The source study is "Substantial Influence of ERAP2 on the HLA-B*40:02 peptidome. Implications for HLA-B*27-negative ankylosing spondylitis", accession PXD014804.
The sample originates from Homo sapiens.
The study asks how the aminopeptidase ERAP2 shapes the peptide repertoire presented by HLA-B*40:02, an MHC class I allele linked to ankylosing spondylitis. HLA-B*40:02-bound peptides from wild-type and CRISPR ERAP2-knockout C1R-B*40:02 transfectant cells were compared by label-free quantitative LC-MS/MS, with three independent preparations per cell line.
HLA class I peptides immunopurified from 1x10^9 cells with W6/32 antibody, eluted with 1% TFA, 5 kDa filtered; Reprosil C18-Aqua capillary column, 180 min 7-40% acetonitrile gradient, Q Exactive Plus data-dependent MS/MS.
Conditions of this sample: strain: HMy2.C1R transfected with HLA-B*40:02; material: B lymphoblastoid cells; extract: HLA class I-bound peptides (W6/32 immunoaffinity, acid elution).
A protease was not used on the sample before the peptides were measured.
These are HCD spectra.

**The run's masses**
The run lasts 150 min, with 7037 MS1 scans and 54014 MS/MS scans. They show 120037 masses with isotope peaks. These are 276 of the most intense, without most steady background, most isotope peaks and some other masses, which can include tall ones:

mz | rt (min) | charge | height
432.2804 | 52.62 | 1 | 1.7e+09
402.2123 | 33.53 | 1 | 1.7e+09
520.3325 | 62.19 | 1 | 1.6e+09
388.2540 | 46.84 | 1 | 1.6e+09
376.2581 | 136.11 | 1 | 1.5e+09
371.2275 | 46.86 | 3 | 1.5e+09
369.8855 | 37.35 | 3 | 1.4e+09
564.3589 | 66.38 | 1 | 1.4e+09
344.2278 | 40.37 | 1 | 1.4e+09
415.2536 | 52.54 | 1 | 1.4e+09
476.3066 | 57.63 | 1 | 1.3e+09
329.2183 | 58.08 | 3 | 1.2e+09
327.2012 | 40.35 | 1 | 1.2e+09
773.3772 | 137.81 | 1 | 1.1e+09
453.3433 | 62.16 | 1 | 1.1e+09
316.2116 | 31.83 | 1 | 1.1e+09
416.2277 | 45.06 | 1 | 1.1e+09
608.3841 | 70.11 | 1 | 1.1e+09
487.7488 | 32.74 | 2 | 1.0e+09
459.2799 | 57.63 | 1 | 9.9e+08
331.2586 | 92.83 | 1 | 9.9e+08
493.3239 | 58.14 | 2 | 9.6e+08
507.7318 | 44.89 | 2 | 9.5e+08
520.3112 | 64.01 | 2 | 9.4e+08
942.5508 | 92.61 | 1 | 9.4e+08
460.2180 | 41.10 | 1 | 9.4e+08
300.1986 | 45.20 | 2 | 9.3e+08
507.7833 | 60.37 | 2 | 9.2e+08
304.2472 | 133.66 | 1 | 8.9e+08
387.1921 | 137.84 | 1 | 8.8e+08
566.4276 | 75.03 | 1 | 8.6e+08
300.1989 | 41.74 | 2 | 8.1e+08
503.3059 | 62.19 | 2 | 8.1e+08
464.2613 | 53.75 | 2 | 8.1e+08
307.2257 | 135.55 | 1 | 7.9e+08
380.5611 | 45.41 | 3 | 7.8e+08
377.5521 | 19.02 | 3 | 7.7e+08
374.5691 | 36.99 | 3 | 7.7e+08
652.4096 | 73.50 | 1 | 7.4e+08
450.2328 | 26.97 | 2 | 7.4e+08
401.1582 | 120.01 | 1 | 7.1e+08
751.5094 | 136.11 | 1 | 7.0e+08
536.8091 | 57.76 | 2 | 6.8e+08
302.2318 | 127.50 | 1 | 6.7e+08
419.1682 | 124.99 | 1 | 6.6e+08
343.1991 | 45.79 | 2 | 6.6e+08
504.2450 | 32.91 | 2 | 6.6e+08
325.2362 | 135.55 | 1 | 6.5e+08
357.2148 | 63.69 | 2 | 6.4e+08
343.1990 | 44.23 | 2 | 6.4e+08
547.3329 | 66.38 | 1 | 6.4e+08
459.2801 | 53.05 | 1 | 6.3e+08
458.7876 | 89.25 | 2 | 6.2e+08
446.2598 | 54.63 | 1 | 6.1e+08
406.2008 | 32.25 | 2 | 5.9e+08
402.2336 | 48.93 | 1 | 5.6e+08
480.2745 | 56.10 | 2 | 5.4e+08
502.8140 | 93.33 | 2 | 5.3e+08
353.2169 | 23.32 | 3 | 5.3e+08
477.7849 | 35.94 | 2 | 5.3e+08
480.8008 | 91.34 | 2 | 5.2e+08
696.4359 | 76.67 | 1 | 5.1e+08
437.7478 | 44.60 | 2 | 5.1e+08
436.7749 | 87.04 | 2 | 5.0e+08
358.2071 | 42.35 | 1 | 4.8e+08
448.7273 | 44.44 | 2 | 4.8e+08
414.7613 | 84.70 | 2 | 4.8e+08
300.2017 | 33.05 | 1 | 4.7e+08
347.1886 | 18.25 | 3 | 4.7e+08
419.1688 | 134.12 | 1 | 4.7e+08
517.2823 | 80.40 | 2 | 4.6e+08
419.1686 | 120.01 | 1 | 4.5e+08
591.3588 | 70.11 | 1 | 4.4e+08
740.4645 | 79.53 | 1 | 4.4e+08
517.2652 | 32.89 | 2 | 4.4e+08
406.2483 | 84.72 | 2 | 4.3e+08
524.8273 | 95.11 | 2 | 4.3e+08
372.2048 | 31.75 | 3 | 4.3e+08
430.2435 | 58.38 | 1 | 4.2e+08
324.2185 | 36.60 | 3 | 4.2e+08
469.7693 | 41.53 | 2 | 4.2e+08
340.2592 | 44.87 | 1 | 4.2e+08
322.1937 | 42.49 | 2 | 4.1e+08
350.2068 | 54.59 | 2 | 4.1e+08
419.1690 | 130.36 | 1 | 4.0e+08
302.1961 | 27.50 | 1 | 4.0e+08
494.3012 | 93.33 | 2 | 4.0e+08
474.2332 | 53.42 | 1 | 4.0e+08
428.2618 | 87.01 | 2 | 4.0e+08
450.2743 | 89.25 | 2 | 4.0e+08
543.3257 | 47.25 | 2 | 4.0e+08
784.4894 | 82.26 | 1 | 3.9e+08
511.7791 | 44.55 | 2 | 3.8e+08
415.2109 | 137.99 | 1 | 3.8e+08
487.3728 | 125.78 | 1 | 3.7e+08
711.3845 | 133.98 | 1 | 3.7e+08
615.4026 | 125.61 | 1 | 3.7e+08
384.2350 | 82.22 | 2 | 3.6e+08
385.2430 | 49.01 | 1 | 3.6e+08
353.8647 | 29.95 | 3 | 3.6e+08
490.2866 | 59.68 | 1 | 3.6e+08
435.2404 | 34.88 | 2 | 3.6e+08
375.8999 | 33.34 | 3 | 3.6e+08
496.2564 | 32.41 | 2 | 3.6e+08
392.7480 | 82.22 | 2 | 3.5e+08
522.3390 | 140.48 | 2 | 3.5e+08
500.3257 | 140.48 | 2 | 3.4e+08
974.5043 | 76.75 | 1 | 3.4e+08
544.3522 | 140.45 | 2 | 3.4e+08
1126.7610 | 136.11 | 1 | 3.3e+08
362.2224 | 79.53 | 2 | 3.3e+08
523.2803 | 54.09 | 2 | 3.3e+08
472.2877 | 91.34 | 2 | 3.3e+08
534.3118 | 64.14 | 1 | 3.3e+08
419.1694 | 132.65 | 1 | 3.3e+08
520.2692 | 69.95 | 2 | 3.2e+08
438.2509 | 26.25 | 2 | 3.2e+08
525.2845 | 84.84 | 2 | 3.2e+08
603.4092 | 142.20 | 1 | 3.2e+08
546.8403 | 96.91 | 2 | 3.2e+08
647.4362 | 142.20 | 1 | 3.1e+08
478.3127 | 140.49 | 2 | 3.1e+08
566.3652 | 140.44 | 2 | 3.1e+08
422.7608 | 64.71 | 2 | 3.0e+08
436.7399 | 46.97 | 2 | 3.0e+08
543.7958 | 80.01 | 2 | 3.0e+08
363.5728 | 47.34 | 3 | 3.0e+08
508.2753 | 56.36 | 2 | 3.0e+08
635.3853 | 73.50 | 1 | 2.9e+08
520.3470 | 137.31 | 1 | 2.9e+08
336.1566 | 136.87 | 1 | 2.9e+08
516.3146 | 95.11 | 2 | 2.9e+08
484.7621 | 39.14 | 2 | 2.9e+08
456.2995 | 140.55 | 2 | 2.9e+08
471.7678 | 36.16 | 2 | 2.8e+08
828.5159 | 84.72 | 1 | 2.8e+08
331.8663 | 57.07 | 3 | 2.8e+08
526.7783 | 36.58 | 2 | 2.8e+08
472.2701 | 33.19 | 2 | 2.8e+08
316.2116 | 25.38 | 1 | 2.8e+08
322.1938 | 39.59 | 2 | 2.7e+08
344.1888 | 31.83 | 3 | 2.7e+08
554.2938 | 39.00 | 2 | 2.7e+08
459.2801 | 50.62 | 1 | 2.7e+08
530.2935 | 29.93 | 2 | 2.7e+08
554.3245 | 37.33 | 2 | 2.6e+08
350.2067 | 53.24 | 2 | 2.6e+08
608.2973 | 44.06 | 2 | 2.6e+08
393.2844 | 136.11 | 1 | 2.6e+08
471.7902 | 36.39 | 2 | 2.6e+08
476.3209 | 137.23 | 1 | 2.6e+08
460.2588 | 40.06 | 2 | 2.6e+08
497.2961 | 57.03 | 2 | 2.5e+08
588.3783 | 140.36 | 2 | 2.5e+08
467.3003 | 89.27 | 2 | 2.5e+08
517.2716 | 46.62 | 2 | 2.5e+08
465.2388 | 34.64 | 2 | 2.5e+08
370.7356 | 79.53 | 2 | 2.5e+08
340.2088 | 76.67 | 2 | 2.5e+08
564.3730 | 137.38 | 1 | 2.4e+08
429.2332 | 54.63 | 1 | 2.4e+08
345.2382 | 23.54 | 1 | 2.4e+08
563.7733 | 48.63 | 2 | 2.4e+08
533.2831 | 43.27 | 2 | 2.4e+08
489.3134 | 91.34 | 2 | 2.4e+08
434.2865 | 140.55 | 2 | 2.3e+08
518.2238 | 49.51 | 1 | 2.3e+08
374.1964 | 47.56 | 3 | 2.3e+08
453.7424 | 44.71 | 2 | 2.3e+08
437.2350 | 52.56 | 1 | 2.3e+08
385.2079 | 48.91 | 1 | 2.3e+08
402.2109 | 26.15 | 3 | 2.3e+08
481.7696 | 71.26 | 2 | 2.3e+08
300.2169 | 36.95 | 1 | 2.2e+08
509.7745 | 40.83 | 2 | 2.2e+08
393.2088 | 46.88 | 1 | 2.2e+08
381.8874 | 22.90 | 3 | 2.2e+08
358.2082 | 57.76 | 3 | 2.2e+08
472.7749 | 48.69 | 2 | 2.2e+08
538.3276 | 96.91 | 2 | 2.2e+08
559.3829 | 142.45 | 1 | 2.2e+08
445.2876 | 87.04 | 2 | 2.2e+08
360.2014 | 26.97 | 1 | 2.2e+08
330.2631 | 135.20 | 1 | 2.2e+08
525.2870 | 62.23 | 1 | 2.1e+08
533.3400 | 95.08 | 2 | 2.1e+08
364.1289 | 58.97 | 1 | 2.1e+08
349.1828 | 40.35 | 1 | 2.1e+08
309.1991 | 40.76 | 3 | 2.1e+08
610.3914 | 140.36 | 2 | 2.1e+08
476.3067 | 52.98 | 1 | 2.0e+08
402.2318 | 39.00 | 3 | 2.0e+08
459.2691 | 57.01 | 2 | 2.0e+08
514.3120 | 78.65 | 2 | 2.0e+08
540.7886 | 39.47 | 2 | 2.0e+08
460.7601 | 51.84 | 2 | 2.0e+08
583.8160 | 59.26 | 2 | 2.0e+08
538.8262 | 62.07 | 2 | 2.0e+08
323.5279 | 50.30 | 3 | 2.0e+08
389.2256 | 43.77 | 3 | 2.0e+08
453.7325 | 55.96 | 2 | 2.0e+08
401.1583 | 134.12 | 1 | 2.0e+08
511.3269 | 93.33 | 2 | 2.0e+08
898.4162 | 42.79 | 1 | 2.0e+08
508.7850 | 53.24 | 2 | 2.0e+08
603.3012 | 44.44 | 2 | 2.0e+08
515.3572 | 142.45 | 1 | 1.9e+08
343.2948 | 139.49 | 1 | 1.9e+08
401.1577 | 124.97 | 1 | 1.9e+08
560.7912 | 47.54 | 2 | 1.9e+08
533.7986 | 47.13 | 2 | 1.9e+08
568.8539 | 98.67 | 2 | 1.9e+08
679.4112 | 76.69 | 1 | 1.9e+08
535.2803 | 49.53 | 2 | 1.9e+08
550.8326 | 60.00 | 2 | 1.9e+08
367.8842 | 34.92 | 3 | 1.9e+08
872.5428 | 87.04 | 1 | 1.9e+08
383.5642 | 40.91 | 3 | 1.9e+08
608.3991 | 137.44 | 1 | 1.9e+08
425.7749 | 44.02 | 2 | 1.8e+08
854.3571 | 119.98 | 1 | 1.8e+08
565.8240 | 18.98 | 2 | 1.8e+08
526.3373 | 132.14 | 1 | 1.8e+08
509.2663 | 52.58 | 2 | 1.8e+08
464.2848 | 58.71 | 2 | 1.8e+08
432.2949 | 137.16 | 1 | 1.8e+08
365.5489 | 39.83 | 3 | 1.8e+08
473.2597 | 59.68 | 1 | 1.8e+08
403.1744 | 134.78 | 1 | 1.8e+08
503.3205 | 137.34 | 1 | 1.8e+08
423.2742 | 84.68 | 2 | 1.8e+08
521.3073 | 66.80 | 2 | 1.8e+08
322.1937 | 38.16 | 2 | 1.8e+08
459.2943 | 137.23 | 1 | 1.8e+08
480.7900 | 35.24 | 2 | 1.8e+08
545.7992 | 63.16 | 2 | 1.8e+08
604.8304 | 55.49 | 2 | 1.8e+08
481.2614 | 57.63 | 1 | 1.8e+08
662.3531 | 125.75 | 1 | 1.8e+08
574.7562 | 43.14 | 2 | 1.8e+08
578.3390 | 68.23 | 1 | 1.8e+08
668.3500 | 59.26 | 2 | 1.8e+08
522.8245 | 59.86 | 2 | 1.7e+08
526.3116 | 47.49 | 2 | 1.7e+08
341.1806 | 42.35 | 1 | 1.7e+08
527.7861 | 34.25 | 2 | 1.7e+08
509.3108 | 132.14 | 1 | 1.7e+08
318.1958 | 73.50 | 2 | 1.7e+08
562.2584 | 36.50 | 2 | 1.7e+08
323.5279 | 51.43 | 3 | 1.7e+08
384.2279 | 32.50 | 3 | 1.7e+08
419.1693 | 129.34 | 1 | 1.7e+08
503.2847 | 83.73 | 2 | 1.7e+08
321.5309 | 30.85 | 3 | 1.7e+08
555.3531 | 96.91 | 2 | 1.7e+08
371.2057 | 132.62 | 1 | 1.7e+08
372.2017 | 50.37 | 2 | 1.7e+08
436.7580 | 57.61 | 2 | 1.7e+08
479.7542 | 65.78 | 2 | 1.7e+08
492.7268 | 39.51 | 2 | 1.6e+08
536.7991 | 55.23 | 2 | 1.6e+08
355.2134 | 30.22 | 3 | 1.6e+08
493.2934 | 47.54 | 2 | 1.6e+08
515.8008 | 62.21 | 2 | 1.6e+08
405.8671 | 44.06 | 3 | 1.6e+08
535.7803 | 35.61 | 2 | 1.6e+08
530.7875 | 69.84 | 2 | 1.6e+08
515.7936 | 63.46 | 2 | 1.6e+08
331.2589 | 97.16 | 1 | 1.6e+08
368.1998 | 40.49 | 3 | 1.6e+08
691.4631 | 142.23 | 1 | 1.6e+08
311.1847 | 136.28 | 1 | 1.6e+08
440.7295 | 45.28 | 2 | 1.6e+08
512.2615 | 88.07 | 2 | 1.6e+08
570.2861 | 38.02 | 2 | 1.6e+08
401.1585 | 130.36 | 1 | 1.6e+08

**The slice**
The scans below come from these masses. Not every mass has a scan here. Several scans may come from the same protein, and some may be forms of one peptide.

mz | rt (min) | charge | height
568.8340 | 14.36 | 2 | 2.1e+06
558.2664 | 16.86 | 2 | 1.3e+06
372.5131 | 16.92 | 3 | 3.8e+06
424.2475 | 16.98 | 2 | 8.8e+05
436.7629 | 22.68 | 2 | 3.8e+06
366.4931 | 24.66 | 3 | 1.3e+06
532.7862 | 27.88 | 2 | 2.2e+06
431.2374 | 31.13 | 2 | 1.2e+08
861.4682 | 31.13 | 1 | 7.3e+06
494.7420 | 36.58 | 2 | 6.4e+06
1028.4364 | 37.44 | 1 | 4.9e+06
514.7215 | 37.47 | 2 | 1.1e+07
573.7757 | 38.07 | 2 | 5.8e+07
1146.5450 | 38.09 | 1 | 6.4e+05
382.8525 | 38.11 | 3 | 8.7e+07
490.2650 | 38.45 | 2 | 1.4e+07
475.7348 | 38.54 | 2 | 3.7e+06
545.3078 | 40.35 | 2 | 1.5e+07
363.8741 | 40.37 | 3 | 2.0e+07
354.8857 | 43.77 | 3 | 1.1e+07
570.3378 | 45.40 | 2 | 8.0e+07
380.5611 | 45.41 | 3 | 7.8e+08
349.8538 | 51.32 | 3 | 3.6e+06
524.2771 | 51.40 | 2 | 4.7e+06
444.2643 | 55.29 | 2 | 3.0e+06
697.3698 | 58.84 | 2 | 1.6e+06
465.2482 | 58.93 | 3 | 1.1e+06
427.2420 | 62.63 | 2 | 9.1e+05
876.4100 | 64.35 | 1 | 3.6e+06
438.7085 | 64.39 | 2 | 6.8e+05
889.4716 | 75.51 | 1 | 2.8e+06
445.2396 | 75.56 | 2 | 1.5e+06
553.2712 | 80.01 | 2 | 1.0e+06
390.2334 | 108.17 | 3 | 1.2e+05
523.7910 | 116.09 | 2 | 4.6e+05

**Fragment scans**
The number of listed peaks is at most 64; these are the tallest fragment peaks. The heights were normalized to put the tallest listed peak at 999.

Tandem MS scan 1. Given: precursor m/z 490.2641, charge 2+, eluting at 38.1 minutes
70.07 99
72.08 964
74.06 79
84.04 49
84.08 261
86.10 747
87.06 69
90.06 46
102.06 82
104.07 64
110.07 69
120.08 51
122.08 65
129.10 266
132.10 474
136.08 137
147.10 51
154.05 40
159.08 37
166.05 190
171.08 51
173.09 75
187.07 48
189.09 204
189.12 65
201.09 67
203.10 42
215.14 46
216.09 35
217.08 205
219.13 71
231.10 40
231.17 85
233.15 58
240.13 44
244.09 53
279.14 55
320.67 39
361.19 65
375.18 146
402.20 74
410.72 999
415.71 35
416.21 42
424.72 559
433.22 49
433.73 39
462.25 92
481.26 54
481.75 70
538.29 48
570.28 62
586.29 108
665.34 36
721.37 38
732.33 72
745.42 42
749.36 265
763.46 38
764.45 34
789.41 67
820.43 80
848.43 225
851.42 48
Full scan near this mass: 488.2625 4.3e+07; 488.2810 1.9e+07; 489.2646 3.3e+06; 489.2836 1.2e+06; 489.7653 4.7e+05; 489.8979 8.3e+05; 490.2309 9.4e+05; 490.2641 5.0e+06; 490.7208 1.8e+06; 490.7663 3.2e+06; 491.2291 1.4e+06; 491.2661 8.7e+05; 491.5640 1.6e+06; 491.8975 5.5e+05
Hits:
  KERGDYVL (prob. 90%)
Protein: Filamin-B (FLNB, O75369)
Labelled peaks: 72.08 (imm. V), 86.10 (imm. L/I), 424.72 (b7^2), 132.10 (y1), 749.36 (b6), 84.08 (imm. K-NH3), 848.43 (b7), 375.18 (b6^2), 136.08 (imm. Y), 586.29 (b5), 231.17 (y2), 102.06 (imm. E), 820.43 (a7), 732.33 (b6-NH3), 481.75 (parent-NH3^2), 84.04 (imm. E-H2O), 851.42 (y7), 240.13 (b2-H2O), 416.21 (b7-NH3^2), 721.37 (a6), 415.71 (b7-H2O^2)

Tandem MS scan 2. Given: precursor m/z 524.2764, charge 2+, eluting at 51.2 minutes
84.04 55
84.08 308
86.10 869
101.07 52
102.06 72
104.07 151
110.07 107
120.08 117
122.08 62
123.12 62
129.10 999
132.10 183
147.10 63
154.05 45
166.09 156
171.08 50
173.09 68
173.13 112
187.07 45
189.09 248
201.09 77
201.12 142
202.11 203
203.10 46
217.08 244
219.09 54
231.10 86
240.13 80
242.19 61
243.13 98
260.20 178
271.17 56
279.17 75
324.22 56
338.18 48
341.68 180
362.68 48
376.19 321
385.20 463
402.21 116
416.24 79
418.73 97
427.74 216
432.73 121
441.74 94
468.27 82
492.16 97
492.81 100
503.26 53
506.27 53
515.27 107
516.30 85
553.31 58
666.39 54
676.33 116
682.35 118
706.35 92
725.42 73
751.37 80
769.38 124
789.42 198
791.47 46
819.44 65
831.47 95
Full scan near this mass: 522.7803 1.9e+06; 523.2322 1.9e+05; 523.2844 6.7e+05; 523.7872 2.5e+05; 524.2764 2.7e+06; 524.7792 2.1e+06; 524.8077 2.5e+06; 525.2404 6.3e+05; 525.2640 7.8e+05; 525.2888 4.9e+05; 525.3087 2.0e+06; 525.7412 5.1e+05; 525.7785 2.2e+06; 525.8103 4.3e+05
Hits:
  SEKSIHSIF (prob. 98%)
Protein: Rho-related GTP-binding protein Rho6 (RND1, Q92730)
Labelled peaks: 86.10 (imm. L/I), 385.20 (b7^2), 376.19 (b7-H2O^2), 84.08 (imm. K-NH3), 189.09 (a2), 217.08 (b2), 341.68 (b6^2), 166.09 (y1), 201.12 (int(SI)), 769.38 (b7), 432.73 (b8-H2O^2), 682.35 (b6), 120.08 (imm. F), 173.13 (int(SI-CO)), 515.27 (parent-H2O^2), 110.07 (imm. H), 831.47 (y7), 441.74 (b8^2), 751.37 (b7-H2O), 416.24 (y7^2), 279.17 (y2), 102.06 (imm. E), 84.04 (imm. E-H2O), 503.26 (y4), 338.18 (int(SIH))

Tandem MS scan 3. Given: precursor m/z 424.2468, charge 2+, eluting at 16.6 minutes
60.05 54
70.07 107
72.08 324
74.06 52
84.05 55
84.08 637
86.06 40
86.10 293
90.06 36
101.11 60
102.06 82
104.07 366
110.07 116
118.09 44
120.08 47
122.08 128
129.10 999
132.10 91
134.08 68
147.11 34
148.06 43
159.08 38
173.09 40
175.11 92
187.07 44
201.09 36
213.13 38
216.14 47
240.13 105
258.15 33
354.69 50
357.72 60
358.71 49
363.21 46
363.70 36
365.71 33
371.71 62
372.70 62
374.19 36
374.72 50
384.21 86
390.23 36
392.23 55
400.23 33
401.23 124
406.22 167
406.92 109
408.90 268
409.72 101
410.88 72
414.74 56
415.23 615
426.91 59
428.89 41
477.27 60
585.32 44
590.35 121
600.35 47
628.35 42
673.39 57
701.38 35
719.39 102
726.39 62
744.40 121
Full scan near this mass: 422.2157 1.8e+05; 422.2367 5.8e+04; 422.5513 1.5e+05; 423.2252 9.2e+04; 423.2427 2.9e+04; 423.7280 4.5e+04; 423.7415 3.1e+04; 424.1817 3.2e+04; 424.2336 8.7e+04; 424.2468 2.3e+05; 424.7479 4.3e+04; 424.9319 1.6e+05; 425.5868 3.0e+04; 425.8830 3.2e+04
Hits:
  KELSSKGV (prob. 99%)
Protein: Thymidylate synthase (TYMS, P04818)
Labelled peaks: 84.08 (imm. K-NH3), 72.08 (imm. V), 86.10 (imm. L/I), 590.35 (y6), 240.13 (b2-H2O), 719.39 (y7), 175.11 (y2), 102.06 (imm. E), 101.11 (a1), 477.27 (y5), 673.39 (b6), 84.05 (imm. E-H2O), 60.05 (imm. S), 118.09 (y1), 390.23 (y4), 701.38 (y7-H2O), 365.71 (b7^2), 258.15 (b2)

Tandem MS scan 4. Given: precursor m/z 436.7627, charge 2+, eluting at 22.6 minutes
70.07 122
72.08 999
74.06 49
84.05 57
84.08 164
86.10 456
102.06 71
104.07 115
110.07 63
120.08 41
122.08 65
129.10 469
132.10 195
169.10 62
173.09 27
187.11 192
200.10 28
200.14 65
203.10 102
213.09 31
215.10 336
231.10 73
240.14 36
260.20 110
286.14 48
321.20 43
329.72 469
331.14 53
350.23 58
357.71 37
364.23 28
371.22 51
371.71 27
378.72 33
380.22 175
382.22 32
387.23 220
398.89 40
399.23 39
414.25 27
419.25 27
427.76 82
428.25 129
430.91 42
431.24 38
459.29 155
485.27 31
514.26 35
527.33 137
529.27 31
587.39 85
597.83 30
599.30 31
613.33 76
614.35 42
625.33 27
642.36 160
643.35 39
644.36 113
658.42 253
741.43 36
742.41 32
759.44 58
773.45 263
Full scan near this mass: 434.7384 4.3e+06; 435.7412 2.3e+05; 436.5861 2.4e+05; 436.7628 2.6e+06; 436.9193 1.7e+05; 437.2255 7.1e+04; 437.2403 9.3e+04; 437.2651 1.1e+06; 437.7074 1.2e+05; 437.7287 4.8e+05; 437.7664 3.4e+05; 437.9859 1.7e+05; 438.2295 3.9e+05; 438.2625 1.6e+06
Hits:
  VDAKAQKL (prob. 99%)
Protein: ATP-citrate synthase (ACLY, P53396)
Labelled peaks: 72.08 (imm. V), 329.72 (y6^2), 86.10 (imm. L/I), 215.10 (b2), 773.45 (y7), 658.42 (y6), 387.23 (y7^2), 132.10 (y1), 187.11 (a2), 84.08 (imm. K-NH3), 459.29 (y4), 428.25 (parent-NH3^2), 260.20 (y2), 587.39 (y5), 427.76 (parent-H2O^2), 613.33 (b6), 200.14 (int(AK)), 84.05 (imm. Q-NH3), 371.22 (b7^2), 286.14 (b3), 321.20 (y6-NH3^2), 741.43 (b7), 378.72 (y7-NH3^2), 485.27 (b5), 200.10 (int(AQ))

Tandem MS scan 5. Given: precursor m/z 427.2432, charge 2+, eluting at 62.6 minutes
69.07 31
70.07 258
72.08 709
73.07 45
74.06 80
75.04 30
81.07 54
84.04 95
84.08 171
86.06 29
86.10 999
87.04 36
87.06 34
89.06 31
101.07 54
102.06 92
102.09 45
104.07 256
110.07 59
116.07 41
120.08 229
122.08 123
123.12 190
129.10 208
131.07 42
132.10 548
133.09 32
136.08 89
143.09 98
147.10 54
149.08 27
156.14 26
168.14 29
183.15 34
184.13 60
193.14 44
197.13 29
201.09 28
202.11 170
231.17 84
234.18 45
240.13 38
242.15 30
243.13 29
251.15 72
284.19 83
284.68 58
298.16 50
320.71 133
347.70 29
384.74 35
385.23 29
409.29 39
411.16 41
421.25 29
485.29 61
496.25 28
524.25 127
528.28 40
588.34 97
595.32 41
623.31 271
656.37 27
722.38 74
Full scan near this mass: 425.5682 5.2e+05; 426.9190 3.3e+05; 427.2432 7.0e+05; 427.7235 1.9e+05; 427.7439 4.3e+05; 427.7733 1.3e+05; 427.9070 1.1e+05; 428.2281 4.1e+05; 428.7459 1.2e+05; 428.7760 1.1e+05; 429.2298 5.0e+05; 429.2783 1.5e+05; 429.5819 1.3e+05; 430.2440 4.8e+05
Hits:
  SEHGLVVI (prob. 95%)
Protein: S-formylglutathione hydrolase (ESD, P10768)
Labelled peaks: 86.10 (imm. L/I), 72.08 (imm. V), 132.10 (y1), 623.31 (b6), 524.25 (b5), 84.04 (imm. E-H2O), 102.06 (imm. E), 231.17 (y2), 722.38 (b7), 110.07 (imm. H), 411.16 (b4), 595.32 (a6), 496.25 (a5)

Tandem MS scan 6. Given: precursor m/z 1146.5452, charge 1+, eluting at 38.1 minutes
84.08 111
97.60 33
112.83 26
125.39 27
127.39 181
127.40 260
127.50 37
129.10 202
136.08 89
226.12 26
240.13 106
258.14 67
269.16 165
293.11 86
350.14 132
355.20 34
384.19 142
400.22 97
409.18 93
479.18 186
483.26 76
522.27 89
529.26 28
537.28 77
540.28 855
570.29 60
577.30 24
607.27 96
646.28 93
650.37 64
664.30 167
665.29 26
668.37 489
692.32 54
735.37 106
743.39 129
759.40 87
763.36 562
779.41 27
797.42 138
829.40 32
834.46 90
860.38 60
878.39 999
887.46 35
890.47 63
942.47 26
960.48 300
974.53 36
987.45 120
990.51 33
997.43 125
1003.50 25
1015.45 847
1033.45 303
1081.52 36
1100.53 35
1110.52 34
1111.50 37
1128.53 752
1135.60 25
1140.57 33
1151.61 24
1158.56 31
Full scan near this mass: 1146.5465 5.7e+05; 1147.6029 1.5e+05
Hits:
  GEYEKGVDHL (prob. 99%)
Protein: Mitochondrial import receptor subunit TOM20 homolog (TOMM20, Q15388)
Labelled peaks: 878.39 (b8), 540.28 (y5), 1015.45 (b9), 1128.53 (parent-H2O), 763.36 (b7), 668.37 (y6), 960.48 (y8), 479.18 (b4), 664.30 (b6), 269.16 (y2), 384.19 (y3), 797.42 (y7), 350.14 (b3), 987.45 (a9), 84.08 (imm. K-NH3), 240.13 (int(EK-H2O)), 735.37 (a7), 400.22 (int(KGVD)), 607.27 (b5), 646.28 (b6-H2O), 409.18 (int(GVDH)), 136.08 (imm. Y), 522.27 (y5-H2O), 293.11 (int(EY)), 483.26 (y4), 258.14 (int(EK)), 650.37 (y6-H2O), 860.38 (b8-H2O), 779.41 (y7-H2O), 942.47 (y8-H2O)

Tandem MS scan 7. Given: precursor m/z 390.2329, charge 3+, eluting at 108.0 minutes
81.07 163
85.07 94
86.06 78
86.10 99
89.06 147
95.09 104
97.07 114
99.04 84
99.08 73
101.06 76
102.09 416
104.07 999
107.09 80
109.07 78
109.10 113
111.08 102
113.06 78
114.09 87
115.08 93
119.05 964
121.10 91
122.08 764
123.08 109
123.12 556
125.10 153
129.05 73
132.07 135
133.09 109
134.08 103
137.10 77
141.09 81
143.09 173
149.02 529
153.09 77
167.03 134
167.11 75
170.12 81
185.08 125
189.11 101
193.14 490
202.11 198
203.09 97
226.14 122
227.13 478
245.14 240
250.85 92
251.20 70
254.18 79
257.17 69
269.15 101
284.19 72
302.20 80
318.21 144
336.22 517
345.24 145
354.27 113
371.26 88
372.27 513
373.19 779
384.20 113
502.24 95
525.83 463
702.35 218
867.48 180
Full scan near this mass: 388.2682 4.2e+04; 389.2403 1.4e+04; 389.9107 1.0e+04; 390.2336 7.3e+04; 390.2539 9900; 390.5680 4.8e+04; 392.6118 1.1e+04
Hits: no reliable match

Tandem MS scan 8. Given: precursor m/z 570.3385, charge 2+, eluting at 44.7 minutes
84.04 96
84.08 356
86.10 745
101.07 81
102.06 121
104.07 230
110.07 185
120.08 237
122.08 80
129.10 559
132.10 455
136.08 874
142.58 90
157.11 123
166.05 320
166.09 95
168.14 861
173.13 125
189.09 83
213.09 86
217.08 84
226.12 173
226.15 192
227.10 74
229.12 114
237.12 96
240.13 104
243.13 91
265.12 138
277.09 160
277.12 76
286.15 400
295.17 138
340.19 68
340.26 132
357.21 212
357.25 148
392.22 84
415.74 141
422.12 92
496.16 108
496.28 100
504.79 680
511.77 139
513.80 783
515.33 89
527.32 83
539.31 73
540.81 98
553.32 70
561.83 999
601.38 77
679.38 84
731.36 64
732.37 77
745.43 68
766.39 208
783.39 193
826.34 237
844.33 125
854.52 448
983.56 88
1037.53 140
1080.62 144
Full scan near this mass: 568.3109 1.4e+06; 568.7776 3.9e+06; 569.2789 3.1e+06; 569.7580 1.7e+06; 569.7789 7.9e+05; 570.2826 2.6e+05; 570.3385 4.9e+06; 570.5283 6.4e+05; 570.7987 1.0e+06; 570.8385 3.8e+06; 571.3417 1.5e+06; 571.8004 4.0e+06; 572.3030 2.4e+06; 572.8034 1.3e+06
Hits:
  REPRPFPKL (prob. 99%)
Protein: Thymidylate synthase (TYMS, P04818)
Labelled peaks: 561.83 (parent-NH3^2), 86.10 (imm. L/I), 504.79 (b8^2), 132.10 (y1), 854.52 (y7), 286.15 (b2), 84.08 (imm. K-NH3), 120.08 (imm. F), 766.39 (b6-NH3), 357.25 (y3), 102.06 (imm. E), 496.28 (b8-NH3^2), 84.04 (imm. E-H2O), 983.56 (y8), 392.22 (b6^2), 601.38 (y5), 539.31 (b4)

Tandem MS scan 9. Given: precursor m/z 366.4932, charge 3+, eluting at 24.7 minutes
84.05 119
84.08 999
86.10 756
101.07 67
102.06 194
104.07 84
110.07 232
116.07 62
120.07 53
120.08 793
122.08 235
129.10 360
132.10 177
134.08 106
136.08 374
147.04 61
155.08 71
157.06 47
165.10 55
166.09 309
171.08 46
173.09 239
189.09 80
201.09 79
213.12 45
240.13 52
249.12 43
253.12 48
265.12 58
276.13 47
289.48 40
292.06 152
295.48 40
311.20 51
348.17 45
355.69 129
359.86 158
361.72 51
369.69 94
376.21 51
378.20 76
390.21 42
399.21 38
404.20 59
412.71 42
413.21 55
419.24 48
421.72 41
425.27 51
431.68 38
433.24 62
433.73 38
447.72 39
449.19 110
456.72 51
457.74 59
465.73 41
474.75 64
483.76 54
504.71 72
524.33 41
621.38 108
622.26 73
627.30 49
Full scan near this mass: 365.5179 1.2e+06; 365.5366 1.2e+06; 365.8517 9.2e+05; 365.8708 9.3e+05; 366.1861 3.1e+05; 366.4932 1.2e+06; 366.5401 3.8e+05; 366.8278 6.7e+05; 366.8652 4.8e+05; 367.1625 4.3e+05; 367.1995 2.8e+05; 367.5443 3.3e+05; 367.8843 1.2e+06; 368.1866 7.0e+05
Hits:
  AEFQEHEHA (prob. 70%)
Protein: RNA-binding protein 28 (RBM28, Q9NW13), if the peptide is right
Labelled peaks: 120.08 (imm. F), 173.09 (a2), 110.07 (imm. H), 102.06 (imm. E), 84.05 (imm. E-H2O), 449.19 (y7^2), 201.09 (b2), 622.26 (y5), 504.71 (b8^2), 101.07 (imm. Q)

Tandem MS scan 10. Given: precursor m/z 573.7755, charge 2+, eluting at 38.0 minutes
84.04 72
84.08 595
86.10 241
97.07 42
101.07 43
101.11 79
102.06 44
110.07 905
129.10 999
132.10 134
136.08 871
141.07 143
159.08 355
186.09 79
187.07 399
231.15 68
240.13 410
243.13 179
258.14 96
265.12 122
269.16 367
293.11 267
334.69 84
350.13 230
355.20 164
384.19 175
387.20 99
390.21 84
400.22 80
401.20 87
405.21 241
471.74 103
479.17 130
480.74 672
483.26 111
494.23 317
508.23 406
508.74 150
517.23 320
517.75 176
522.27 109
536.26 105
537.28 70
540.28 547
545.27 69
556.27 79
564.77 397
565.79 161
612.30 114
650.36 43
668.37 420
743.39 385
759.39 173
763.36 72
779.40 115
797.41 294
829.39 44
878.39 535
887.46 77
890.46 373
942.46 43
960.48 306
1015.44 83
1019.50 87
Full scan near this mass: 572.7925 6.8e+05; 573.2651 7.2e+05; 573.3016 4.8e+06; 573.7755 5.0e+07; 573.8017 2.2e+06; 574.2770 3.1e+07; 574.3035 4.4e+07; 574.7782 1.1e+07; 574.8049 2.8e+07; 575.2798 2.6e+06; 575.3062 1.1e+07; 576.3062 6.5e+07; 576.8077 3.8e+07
Same neutral mass as scan 6, at another charge and at about the same time. Recurring here: scan 6's b8, y2, y3, y4, y5, y6, y7 and y8.
Hits:
  GEYEKGVDHL (prob. 99%)
Protein: Mitochondrial import receptor subunit TOM20 homolog (TOMM20, Q15388)
Labelled peaks: 110.07 (imm. H), 136.08 (imm. Y), 480.74 (y8^2), 84.08 (imm. K-NH3), 540.28 (y5), 878.39 (b8), 668.37 (y6), 508.23 (b9^2), 187.07 (b2), 564.77 (parent-H2O^2), 269.16 (y2), 159.08 (a2), 960.48 (y8), 797.41 (y7), 293.11 (int(EY)), 86.10 (imm. L/I), 350.13 (b3), 384.19 (y3), 132.10 (y1), 479.17 (b4), 265.12 (int(EY-CO)), 779.40 (y7-H2O), 483.26 (y4), 522.27 (y5-H2O), 536.26 (y9-H2O^2), 471.74 (y8-H2O^2), 390.21 (y7-H2O^2), 334.69 (y6^2), 400.22 (int(KGVD)), 101.11 (imm. K), 84.04 (imm. E-H2O), 763.36 (b7), 545.27 (y9^2), 102.06 (imm. E), 650.36 (y6-H2O)
Likely interfering peptide: KEFPEKQEL, charge 2, m/z 574.30; its peaks: 258.14 (b2), 405.21 (b3), 743.39 (y6), 887.46 (b7), 890.46 (y7), 1019.50 (y8)

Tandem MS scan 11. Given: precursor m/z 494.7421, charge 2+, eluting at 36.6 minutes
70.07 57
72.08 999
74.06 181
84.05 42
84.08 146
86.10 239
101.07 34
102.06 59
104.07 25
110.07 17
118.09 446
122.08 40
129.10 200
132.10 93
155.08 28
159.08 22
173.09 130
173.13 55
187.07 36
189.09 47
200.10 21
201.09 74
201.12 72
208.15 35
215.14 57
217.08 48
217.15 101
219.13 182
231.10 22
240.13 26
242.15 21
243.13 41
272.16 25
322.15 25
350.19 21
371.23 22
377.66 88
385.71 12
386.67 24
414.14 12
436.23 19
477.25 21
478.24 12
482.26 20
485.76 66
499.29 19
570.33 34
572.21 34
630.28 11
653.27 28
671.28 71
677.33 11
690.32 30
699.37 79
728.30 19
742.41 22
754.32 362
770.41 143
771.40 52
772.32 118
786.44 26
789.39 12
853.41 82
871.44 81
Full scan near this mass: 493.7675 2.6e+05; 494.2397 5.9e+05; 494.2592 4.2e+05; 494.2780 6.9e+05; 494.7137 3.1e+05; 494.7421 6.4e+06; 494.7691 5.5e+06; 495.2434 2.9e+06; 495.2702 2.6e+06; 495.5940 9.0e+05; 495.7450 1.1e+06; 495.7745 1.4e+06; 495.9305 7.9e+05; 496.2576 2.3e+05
Hits:
  M(+15.99)EHGTVTVV (prob. 98%)
Protein: Cell division control protein 45 homolog (CDC45, O75419)
Labelled peaks: 72.08 (imm. V), 118.09 (y1), 754.32 (b7-H2O), 74.06 (imm. T), 772.32 (b7), 217.15 (y2), 377.66 (b7-H2O^2), 201.12 (int(TV)), 671.28 (b6), 102.06 (imm. E), 173.13 (int(TV-CO)), 84.05 (imm. E-H2O), 572.21 (b5), 653.27 (b6-H2O), 386.67 (b7^2), 159.08 (int(GT)), 110.07 (imm. H), 414.14 (b3)

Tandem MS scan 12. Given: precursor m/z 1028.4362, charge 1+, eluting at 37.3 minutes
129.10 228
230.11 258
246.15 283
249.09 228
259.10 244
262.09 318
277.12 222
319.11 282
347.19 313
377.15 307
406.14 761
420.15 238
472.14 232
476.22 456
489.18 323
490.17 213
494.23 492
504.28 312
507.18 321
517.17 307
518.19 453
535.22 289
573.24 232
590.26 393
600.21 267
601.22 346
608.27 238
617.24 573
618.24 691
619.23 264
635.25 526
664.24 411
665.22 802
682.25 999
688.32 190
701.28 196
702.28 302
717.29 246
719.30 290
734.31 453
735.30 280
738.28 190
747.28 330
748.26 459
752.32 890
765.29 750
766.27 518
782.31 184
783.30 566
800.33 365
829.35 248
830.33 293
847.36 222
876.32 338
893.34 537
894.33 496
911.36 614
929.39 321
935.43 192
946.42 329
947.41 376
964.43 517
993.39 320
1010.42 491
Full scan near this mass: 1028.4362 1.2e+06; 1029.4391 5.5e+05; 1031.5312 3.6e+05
Hits:
  FESGNM(+15.99)TQV (prob. 99%)
Protein: Calponin-2 (CNN2, Q99439)
Labelled peaks: 682.25 (b6), 752.32 (y7), 406.14 (int(SGNM(+15.99))), 765.29 (b7-H2O), 911.36 (b8), 783.30 (b7), 893.34 (b8-H2O), 766.27 (b7-NH3), 964.43 (parent-CH4SO), 894.33 (b8-NH3), 494.23 (y4), 1010.42 (parent-H2O), 476.22 (y4-H2O), 518.19 (b5-NH3), 734.31 (y7-H2O), 664.24 (b6-H2O), 590.26 (y5-H2O), 262.09 (int(NM(+15.99))), 347.19 (y3), 377.15 (int(M(+15.99)TQ)), 719.30 (b7-CH4SO), 535.22 (b5), 246.15 (y2), 319.11 (int(GNM(+15.99))), 735.30 (y7-NH3), 230.11 (int(TQ)), 259.10 (int(SGN)), 608.27 (y5), 249.09 (int(M(+15.99)T)), 277.12 (b2), 847.36 (b8-CH4SO), 688.32 (y7-CH4SO)

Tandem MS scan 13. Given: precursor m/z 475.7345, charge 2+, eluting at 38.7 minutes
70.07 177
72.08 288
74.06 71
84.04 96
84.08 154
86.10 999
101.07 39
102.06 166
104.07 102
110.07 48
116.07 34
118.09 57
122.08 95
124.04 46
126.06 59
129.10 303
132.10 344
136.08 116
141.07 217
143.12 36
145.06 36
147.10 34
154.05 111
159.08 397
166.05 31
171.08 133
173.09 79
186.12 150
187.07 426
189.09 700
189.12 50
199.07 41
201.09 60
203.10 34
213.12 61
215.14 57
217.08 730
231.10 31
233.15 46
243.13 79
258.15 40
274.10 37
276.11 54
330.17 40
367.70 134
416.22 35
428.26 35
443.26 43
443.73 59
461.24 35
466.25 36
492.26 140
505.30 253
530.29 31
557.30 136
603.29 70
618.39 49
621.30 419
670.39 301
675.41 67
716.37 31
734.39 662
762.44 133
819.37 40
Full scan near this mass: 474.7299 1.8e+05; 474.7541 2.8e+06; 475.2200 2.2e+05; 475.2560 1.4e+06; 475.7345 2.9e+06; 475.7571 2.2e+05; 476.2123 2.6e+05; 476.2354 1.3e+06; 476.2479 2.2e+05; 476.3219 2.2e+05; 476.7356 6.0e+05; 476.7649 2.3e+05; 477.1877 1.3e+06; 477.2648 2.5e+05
Hits:
  SEIERM(+15.99)GL (prob. 99%)
Protein: Heterogeneous nuclear ribonucleoprotein M (HNRNPM, P52272)
Labelled peaks: 86.10 (imm. L/I), 217.08 (b2), 189.09 (a2), 734.39 (y6), 621.30 (y5), 132.10 (y1), 670.39 (y6-CH4SO), 102.06 (imm. E), 492.26 (y4), 557.30 (y5-CH4SO), 367.70 (y6^2), 84.04 (imm. E-H2O), 243.13 (int(EI)), 603.29 (y5-H2O), 443.73 (parent-CH4SO^2), 215.14 (int(EI-CO)), 189.12 (y2), 199.07 (b2-H2O), 819.37 (b7), 330.17 (b3), 428.26 (y4-CH4SO), 716.37 (y6-H2O)
Likely interfering peptide: GESGLGKSTL, charge 2, m/z 474.75; its peaks: 187.07 (b2), 233.15 (y2), 274.10 (b3), 505.30 (y5), 618.39 (y6), 762.44 (y8)

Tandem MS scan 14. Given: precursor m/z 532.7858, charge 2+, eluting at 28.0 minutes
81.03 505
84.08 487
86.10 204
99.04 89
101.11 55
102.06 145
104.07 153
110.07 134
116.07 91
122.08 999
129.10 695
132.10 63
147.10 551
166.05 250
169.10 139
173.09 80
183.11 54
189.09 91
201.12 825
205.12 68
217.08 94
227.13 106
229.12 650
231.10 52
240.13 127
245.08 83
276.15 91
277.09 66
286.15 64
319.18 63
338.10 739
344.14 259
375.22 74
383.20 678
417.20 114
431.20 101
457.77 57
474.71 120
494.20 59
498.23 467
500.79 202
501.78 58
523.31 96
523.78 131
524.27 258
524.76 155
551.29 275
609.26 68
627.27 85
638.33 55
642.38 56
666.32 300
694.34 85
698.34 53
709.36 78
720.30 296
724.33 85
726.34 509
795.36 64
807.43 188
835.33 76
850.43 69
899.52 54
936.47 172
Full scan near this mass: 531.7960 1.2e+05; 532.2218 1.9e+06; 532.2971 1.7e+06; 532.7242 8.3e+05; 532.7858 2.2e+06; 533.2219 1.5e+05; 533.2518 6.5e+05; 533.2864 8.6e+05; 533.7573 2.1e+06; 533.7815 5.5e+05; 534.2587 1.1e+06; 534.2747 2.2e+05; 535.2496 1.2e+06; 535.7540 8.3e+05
Hits:
  KELSKIAEM(+15.99) (prob. 75%)
  KELVTKAEM(+15.99) (prob. 10%)
More than one peptide fits the precursor and some of the fragments.
Protein: Toll-like receptor 1 (TLR1, Q15399), if the peptide is right
Labelled peaks, taking the likeliest candidate: 84.08 (imm. K-NH3), 524.27 (parent-NH3^2), 166.05 (y1), 86.10 (imm. L/I), 500.79 (parent-CH4SO^2), 807.43 (y7), 936.47 (y8), 102.06 (imm. E), 523.78 (parent-H2O^2), 240.13 (b2-H2O), 694.34 (y6), 277.09 (y2-H2O), 101.11 (a1), 899.52 (b8), 231.10 (y2-CH4SO)

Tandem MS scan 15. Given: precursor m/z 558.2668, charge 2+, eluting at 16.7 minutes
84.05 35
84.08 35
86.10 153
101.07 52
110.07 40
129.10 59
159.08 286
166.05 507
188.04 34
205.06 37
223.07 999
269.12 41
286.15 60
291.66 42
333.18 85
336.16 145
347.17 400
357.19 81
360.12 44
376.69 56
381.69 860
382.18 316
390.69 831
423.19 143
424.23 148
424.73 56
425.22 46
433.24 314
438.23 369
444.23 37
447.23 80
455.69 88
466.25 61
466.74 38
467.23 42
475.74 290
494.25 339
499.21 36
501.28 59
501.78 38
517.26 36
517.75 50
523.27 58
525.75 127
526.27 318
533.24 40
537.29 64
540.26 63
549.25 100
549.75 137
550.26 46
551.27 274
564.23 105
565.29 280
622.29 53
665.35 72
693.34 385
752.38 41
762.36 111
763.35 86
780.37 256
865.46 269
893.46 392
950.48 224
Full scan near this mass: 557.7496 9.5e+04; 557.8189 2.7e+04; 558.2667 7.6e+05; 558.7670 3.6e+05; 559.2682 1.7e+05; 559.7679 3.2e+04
Hits:
  REAHAQSIGM(+15.99) (prob. 99%)
Protein: DNA replication licensing factor MCM3 (MCM3, P25205)
Labelled peaks: 223.07 (y2), 381.69 (b7-H2O^2), 390.69 (b7^2), 166.05 (y1), 347.17 (b6^2), 893.46 (b8), 693.34 (b6), 438.23 (b8-H2O^2), 494.25 (b4), 526.27 (parent-CH4SO^2), 382.18 (b7-NH3^2), 475.74 (b9^2), 159.08 (y2-CH4SO), 565.29 (b5), 865.46 (a8), 780.37 (b7), 950.48 (b9), 86.10 (imm. L/I), 336.16 (y3), 423.19 (y4), 549.75 (parent-NH3^2), 762.36 (b7-H2O), 763.35 (b7-NH3), 357.19 (b3), 447.23 (b8^2), 665.35 (a6), 537.29 (a5), 466.25 (a4), 286.15 (b2), 622.29 (y6), 101.07 (imm. Q), 467.23 (b9-NH3^2), 269.12 (b2-NH3), 752.38 (a7), 533.24 (y5-H2O), 110.07 (imm. H), 466.74 (b9-H2O^2), 205.06 (y2-H2O), 84.05 (imm. E-H2O)

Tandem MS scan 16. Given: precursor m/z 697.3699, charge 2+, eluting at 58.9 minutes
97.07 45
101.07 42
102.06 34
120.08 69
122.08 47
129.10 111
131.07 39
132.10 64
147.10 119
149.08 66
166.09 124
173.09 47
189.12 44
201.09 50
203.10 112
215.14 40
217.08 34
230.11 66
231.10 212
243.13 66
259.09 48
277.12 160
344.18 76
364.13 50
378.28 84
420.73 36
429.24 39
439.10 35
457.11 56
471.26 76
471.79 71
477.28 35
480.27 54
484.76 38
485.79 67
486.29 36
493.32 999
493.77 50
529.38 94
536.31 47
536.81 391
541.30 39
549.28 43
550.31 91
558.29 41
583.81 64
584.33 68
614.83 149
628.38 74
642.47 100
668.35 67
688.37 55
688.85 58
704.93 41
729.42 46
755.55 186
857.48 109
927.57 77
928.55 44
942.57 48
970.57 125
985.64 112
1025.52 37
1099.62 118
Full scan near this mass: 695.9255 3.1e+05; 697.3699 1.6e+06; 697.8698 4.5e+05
Hits:
  REKTITQIEEF (prob. 99%)
Protein: Polycomb protein SUZ12 (SUZ12, Q15022)
Labelled peaks: 277.12 (y2-H2O), 614.83 (b10^2), 970.57 (b8), 166.09 (y1), 1099.62 (b9), 857.48 (b7), 550.31 (b9^2), 628.38 (b5), 120.08 (imm. F), 485.79 (b8^2), 688.85 (parent-NH3^2), 688.37 (parent-H2O^2), 942.57 (a8), 729.42 (b6), 101.07 (imm. Q), 429.24 (b7^2), 541.30 (b9-H2O^2), 420.73 (b7-NH3^2), 477.28 (b8-NH3^2), 102.06 (imm. E)

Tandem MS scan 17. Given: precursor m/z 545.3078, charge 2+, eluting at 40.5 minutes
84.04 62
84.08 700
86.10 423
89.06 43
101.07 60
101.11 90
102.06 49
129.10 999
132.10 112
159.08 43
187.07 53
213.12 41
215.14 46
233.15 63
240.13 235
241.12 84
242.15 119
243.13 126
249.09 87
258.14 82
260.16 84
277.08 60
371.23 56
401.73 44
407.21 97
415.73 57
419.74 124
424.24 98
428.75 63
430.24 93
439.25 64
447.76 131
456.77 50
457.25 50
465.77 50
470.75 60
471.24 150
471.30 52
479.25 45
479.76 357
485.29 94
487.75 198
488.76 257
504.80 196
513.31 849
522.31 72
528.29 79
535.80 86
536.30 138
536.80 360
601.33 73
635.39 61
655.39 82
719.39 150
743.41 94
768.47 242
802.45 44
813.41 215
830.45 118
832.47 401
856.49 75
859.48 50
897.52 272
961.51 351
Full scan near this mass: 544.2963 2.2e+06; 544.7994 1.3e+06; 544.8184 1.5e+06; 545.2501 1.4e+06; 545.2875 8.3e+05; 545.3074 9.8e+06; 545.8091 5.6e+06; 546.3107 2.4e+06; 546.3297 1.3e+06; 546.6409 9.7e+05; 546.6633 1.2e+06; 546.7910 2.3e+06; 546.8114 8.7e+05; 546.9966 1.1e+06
Hits:
  KELGRM(+15.99)VQL (prob. 99%)
Protein: Transcription factor 4 (TCF4, P15884)
Labelled peaks: 513.31 (parent-CH4SO^2), 84.08 (imm. K-NH3), 86.10 (imm. L/I), 832.47 (y7), 536.80 (parent-NH3^2), 479.76 (b8^2), 961.51 (y8), 897.52 (y8-CH4SO), 768.47 (y7-CH4SO), 240.13 (b2-H2O), 719.39 (y6), 536.30 (parent-H2O^2), 243.13 (y2-NH3), 242.15 (y2-H2O), 830.45 (b7), 132.10 (y1), 101.11 (a1), 241.12 (b2-NH3), 260.16 (y2), 258.14 (b2), 655.39 (y6-CH4SO), 84.04 (imm. E-H2O), 101.07 (imm. Q), 470.75 (b8-H2O^2), 415.73 (b7^2), 371.23 (b3), 102.06 (imm. E)

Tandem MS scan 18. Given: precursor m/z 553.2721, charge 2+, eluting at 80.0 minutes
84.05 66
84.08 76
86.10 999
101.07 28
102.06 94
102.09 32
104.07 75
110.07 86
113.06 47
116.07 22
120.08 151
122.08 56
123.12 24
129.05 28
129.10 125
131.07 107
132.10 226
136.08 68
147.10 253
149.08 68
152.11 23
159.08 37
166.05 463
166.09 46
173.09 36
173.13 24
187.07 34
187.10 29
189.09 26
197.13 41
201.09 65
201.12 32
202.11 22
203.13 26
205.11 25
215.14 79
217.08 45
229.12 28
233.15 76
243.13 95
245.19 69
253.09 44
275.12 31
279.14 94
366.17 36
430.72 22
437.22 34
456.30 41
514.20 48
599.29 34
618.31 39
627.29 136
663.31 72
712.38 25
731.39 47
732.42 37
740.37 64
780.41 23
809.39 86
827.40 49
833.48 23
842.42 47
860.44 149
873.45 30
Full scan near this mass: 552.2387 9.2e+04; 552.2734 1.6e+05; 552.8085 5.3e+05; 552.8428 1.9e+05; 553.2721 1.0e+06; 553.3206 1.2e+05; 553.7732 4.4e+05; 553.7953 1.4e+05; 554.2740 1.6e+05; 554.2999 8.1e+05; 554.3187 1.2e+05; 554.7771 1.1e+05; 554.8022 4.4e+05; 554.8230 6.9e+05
Hits:
  HDFNLISIM(+15.99) (prob. 99%)
Protein: Polycomb protein SUZ12 (SUZ12, Q15022)
Labelled peaks: 86.10 (imm. L/I), 166.05 (y1), 120.08 (imm. F), 627.29 (b5), 102.06 (y1-CH4SO), 279.14 (y2), 809.39 (b7-H2O), 110.07 (imm. H), 215.14 (y2-CH4SO), 740.37 (b6), 827.40 (b7), 514.20 (b4), 253.09 (b2), 366.17 (y3), 599.29 (a5), 201.12 (int(IS)), 712.38 (a6), 173.13 (int(IS-CO))

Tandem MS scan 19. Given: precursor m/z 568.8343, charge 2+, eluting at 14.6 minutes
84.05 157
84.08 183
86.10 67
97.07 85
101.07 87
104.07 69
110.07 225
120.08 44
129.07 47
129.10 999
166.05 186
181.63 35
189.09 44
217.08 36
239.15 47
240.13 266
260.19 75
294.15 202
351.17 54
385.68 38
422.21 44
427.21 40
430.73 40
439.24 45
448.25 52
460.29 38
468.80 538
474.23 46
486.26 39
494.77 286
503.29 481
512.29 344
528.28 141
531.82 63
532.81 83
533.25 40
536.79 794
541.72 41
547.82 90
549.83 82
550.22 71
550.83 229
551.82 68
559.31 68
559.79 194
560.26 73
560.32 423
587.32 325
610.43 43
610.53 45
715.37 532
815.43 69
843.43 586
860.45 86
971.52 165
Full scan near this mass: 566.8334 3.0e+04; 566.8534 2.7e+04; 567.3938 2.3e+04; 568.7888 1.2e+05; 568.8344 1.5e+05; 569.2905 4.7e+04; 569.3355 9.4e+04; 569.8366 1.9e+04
Hits: unidentified

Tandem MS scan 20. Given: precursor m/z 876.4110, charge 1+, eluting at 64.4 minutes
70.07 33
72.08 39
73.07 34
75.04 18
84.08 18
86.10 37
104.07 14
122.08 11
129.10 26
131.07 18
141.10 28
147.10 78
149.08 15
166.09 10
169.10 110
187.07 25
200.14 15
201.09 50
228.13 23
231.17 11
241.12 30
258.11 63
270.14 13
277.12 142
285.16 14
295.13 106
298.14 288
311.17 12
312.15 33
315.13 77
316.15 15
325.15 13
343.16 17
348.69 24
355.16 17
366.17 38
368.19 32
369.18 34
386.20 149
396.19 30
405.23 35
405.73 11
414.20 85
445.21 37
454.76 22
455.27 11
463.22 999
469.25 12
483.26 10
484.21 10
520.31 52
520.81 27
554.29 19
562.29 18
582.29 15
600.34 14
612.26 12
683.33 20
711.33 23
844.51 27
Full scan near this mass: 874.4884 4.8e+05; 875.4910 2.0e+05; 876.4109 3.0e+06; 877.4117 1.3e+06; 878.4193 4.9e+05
Hits:
  GEAGVPAEF (prob. 99%)
Protein: Filamin-B (FLNB, O75369)
Labelled peaks: 463.22 (y4), 298.14 (int(PAE)), 386.20 (a5), 277.12 (y2-H2O), 169.10 (int(PA)), 295.13 (y2), 414.20 (b5), 315.13 (b4), 258.11 (b3), 201.09 (int(EA)), 72.08 (imm. V), 366.17 (y3), 445.21 (y4-H2O), 70.07 (imm. P), 396.19 (b5-H2O), 141.10 (int(PA-CO)), 187.07 (b2), 711.33 (b8), 228.13 (int(AGV)), 562.29 (y5), 166.09 (y1)

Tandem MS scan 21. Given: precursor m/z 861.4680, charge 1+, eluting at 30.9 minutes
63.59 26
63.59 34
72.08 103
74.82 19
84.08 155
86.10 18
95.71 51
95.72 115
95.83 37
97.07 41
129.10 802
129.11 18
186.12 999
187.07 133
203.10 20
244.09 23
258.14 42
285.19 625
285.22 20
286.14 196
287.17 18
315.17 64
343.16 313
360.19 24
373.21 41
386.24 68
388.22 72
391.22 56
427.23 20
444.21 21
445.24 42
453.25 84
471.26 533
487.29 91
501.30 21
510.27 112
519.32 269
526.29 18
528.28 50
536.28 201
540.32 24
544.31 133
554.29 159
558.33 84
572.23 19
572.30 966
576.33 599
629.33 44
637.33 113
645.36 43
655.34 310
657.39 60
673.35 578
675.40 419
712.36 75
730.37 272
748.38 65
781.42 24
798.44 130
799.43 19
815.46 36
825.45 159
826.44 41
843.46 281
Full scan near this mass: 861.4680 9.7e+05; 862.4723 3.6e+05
Hits:
  GEVGKTTGI (prob. 99%)
Protein: ATP-citrate synthase (ACLY, P53396)
Labelled peaks: 186.12 (int(GK)), 572.30 (b6), 285.19 (int(VGK)), 576.33 (y6), 673.35 (b7), 471.26 (b5), 675.40 (y7), 343.16 (b4), 655.34 (b7-H2O), 843.46 (parent-H2O), 730.37 (b8), 519.32 (y5), 286.14 (b3), 554.29 (b6-H2O), 84.08 (imm. K-NH3), 187.07 (b2), 544.31 (a6), 72.08 (imm. V), 453.25 (b5-H2O), 558.33 (y6-H2O), 712.36 (b8-H2O), 388.22 (int(GKTT)), 386.24 (int(VGKT)), 315.17 (a4), 657.39 (y7-H2O), 391.22 (y4), 645.36 (a7), 258.14 (a3), 373.21 (y4-H2O), 501.30 (y5-H2O), 203.10 (int(TT)), 86.10 (imm. L/I), 287.17 (int(GKT))

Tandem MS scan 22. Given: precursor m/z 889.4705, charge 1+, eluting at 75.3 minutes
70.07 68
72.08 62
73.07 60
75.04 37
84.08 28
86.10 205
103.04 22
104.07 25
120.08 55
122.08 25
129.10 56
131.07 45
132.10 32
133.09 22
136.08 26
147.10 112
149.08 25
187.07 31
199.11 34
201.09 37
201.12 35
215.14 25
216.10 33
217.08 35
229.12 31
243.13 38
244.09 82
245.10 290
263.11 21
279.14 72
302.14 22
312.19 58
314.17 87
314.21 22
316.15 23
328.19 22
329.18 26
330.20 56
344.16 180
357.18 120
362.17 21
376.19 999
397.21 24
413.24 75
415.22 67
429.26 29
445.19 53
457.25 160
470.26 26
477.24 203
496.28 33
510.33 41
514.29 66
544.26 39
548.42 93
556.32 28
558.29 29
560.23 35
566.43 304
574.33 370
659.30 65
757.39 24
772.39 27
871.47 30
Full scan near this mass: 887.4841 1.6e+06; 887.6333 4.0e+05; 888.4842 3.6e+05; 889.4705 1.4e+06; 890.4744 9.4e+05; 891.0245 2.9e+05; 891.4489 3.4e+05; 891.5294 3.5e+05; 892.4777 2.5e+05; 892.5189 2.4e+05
Hits:
  AELVTPM(+15.99)L (prob. 99%)
Protein: Eukaryotic translation initiation factor 4 gamma 3 (EIF4G3, O43432)
Labelled peaks: 376.19 (y3), 86.10 (imm. L/I), 477.24 (y4), 314.17 (b3), 413.24 (b4), 279.14 (y2), 70.07 (imm. P), 514.29 (b5), 72.08 (imm. V), 312.19 (y3-CH4SO), 201.09 (b2), 496.28 (b5-H2O), 132.10 (y1), 871.47 (parent-H2O), 558.29 (y5-H2O), 215.14 (y2-CH4SO), 314.21 (int(LVT))

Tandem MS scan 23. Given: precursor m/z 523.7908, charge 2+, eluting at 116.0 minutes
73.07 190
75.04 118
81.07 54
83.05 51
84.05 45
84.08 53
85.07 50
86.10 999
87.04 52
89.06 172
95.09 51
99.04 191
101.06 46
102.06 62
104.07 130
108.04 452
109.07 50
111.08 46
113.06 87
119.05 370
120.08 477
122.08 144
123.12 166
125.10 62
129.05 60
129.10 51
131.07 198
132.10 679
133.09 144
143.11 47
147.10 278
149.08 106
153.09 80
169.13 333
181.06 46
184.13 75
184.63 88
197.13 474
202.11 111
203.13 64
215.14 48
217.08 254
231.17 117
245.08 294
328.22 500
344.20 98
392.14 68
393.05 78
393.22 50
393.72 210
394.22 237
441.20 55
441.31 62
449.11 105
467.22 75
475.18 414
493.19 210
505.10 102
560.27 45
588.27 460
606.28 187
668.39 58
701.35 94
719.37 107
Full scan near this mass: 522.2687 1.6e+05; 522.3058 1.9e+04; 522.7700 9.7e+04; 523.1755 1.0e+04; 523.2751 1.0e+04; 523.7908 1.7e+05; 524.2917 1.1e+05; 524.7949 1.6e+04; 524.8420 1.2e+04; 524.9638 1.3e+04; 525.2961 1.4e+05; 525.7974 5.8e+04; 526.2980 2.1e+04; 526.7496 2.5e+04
Hits:
  DEFTIIPVL (prob. 99%)
Protein: Protein MEMO1 (MEMO1, Q9Y316)
Labelled peaks: 86.10 (imm. L/I), 132.10 (y1), 328.22 (y3), 120.08 (imm. F), 197.13 (int(PV)), 588.27 (b5-H2O), 475.18 (b4-H2O), 169.13 (int(PV-CO)), 245.08 (b2), 217.08 (a2), 493.19 (b4), 606.28 (b5), 231.17 (y2), 719.37 (b6), 701.35 (b6-H2O), 392.14 (b3), 441.31 (y4), 102.06 (imm. E), 215.14 (int(TI)), 84.05 (imm. E-H2O)

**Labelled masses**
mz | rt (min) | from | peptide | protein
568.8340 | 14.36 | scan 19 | unassigned | -
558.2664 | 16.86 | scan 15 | REAHAQSIGM(+15.99) | MCM3
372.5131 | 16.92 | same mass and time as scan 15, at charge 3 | REAHAQSIGM(+15.99) | MCM3
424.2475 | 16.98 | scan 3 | KELSSKGV | TYMS
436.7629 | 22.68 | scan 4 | VDAKAQKL | ACLY
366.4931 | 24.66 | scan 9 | AEFQEHEHA (uncertain) | RBM28, if the peptide is right
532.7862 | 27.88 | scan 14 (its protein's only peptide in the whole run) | KELSKIAEM(+15.99) (uncertain) | TLR1, if the peptide is right (rests on one peptide)
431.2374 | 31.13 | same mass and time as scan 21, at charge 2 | GEVGKTTGI | ACLY
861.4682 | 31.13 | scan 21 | GEVGKTTGI | ACLY
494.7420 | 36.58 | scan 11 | M(+15.99)EHGTVTVV | CDC45
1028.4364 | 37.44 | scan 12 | FESGNM(+15.99)TQV | CNN2
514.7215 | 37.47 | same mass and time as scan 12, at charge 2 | FESGNM(+15.99)TQV | CNN2
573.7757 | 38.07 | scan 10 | GEYEKGVDHL | TOMM20
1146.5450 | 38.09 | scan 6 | GEYEKGVDHL | TOMM20
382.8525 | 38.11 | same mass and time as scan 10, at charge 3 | GEYEKGVDHL | TOMM20
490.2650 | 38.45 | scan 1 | KERGDYVL | FLNB
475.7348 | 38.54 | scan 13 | SEIERM(+15.99)GL | HNRNPM
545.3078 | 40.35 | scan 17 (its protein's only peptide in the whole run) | KELGRM(+15.99)VQL | TCF4 (rests on one peptide)
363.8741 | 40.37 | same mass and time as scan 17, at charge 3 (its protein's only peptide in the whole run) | KELGRM(+15.99)VQL | TCF4 (rests on one peptide)
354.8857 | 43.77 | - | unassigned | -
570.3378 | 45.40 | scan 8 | REPRPFPKL | TYMS
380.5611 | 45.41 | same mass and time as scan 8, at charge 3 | REPRPFPKL | TYMS
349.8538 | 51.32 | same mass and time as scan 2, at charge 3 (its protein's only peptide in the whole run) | SEKSIHSIF | RND1 (rests on one peptide)
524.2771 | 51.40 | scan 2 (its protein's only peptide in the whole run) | SEKSIHSIF | RND1 (rests on one peptide)
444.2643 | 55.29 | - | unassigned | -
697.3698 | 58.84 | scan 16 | REKTITQIEEF | SUZ12
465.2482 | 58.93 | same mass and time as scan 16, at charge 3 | REKTITQIEEF | SUZ12
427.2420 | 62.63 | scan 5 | SEHGLVVI | ESD
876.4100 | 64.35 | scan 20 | GEAGVPAEF | FLNB
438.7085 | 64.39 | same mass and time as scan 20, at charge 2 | GEAGVPAEF | FLNB
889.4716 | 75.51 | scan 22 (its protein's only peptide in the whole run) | AELVTPM(+15.99)L | EIF4G3 (rests on one peptide)
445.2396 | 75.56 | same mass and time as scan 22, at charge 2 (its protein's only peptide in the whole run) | AELVTPM(+15.99)L | EIF4G3 (rests on one peptide)
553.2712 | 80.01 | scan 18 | HDFNLISIM(+15.99) | SUZ12
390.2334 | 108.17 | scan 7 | unassigned | -
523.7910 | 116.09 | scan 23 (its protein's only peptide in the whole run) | DEFTIIPVL | MEMO1 (rests on one peptide)

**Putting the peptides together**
- Scans 1 and 20: 2 peptides of Filamin-B (FLNB, O75369). These scans cover residues 2206-2214 and 2576-2583 of its 2602 residues.
- Scans 3 and 8: 2 peptides of Thymidylate synthase (TYMS, P04818). These scans cover residues 99-106 and 271-279 of its 313 residues.
- Scans 4 and 21: 2 peptides of ATP-citrate synthase (ACLY, P53396). These scans cover residues 145-152 and 392-400 of its 1101 residues.
- Scans 16 and 18: 2 peptides of Polycomb protein SUZ12 (SUZ12, Q15022). These scans cover residues 593-603 and 664-672 of its 739 residues.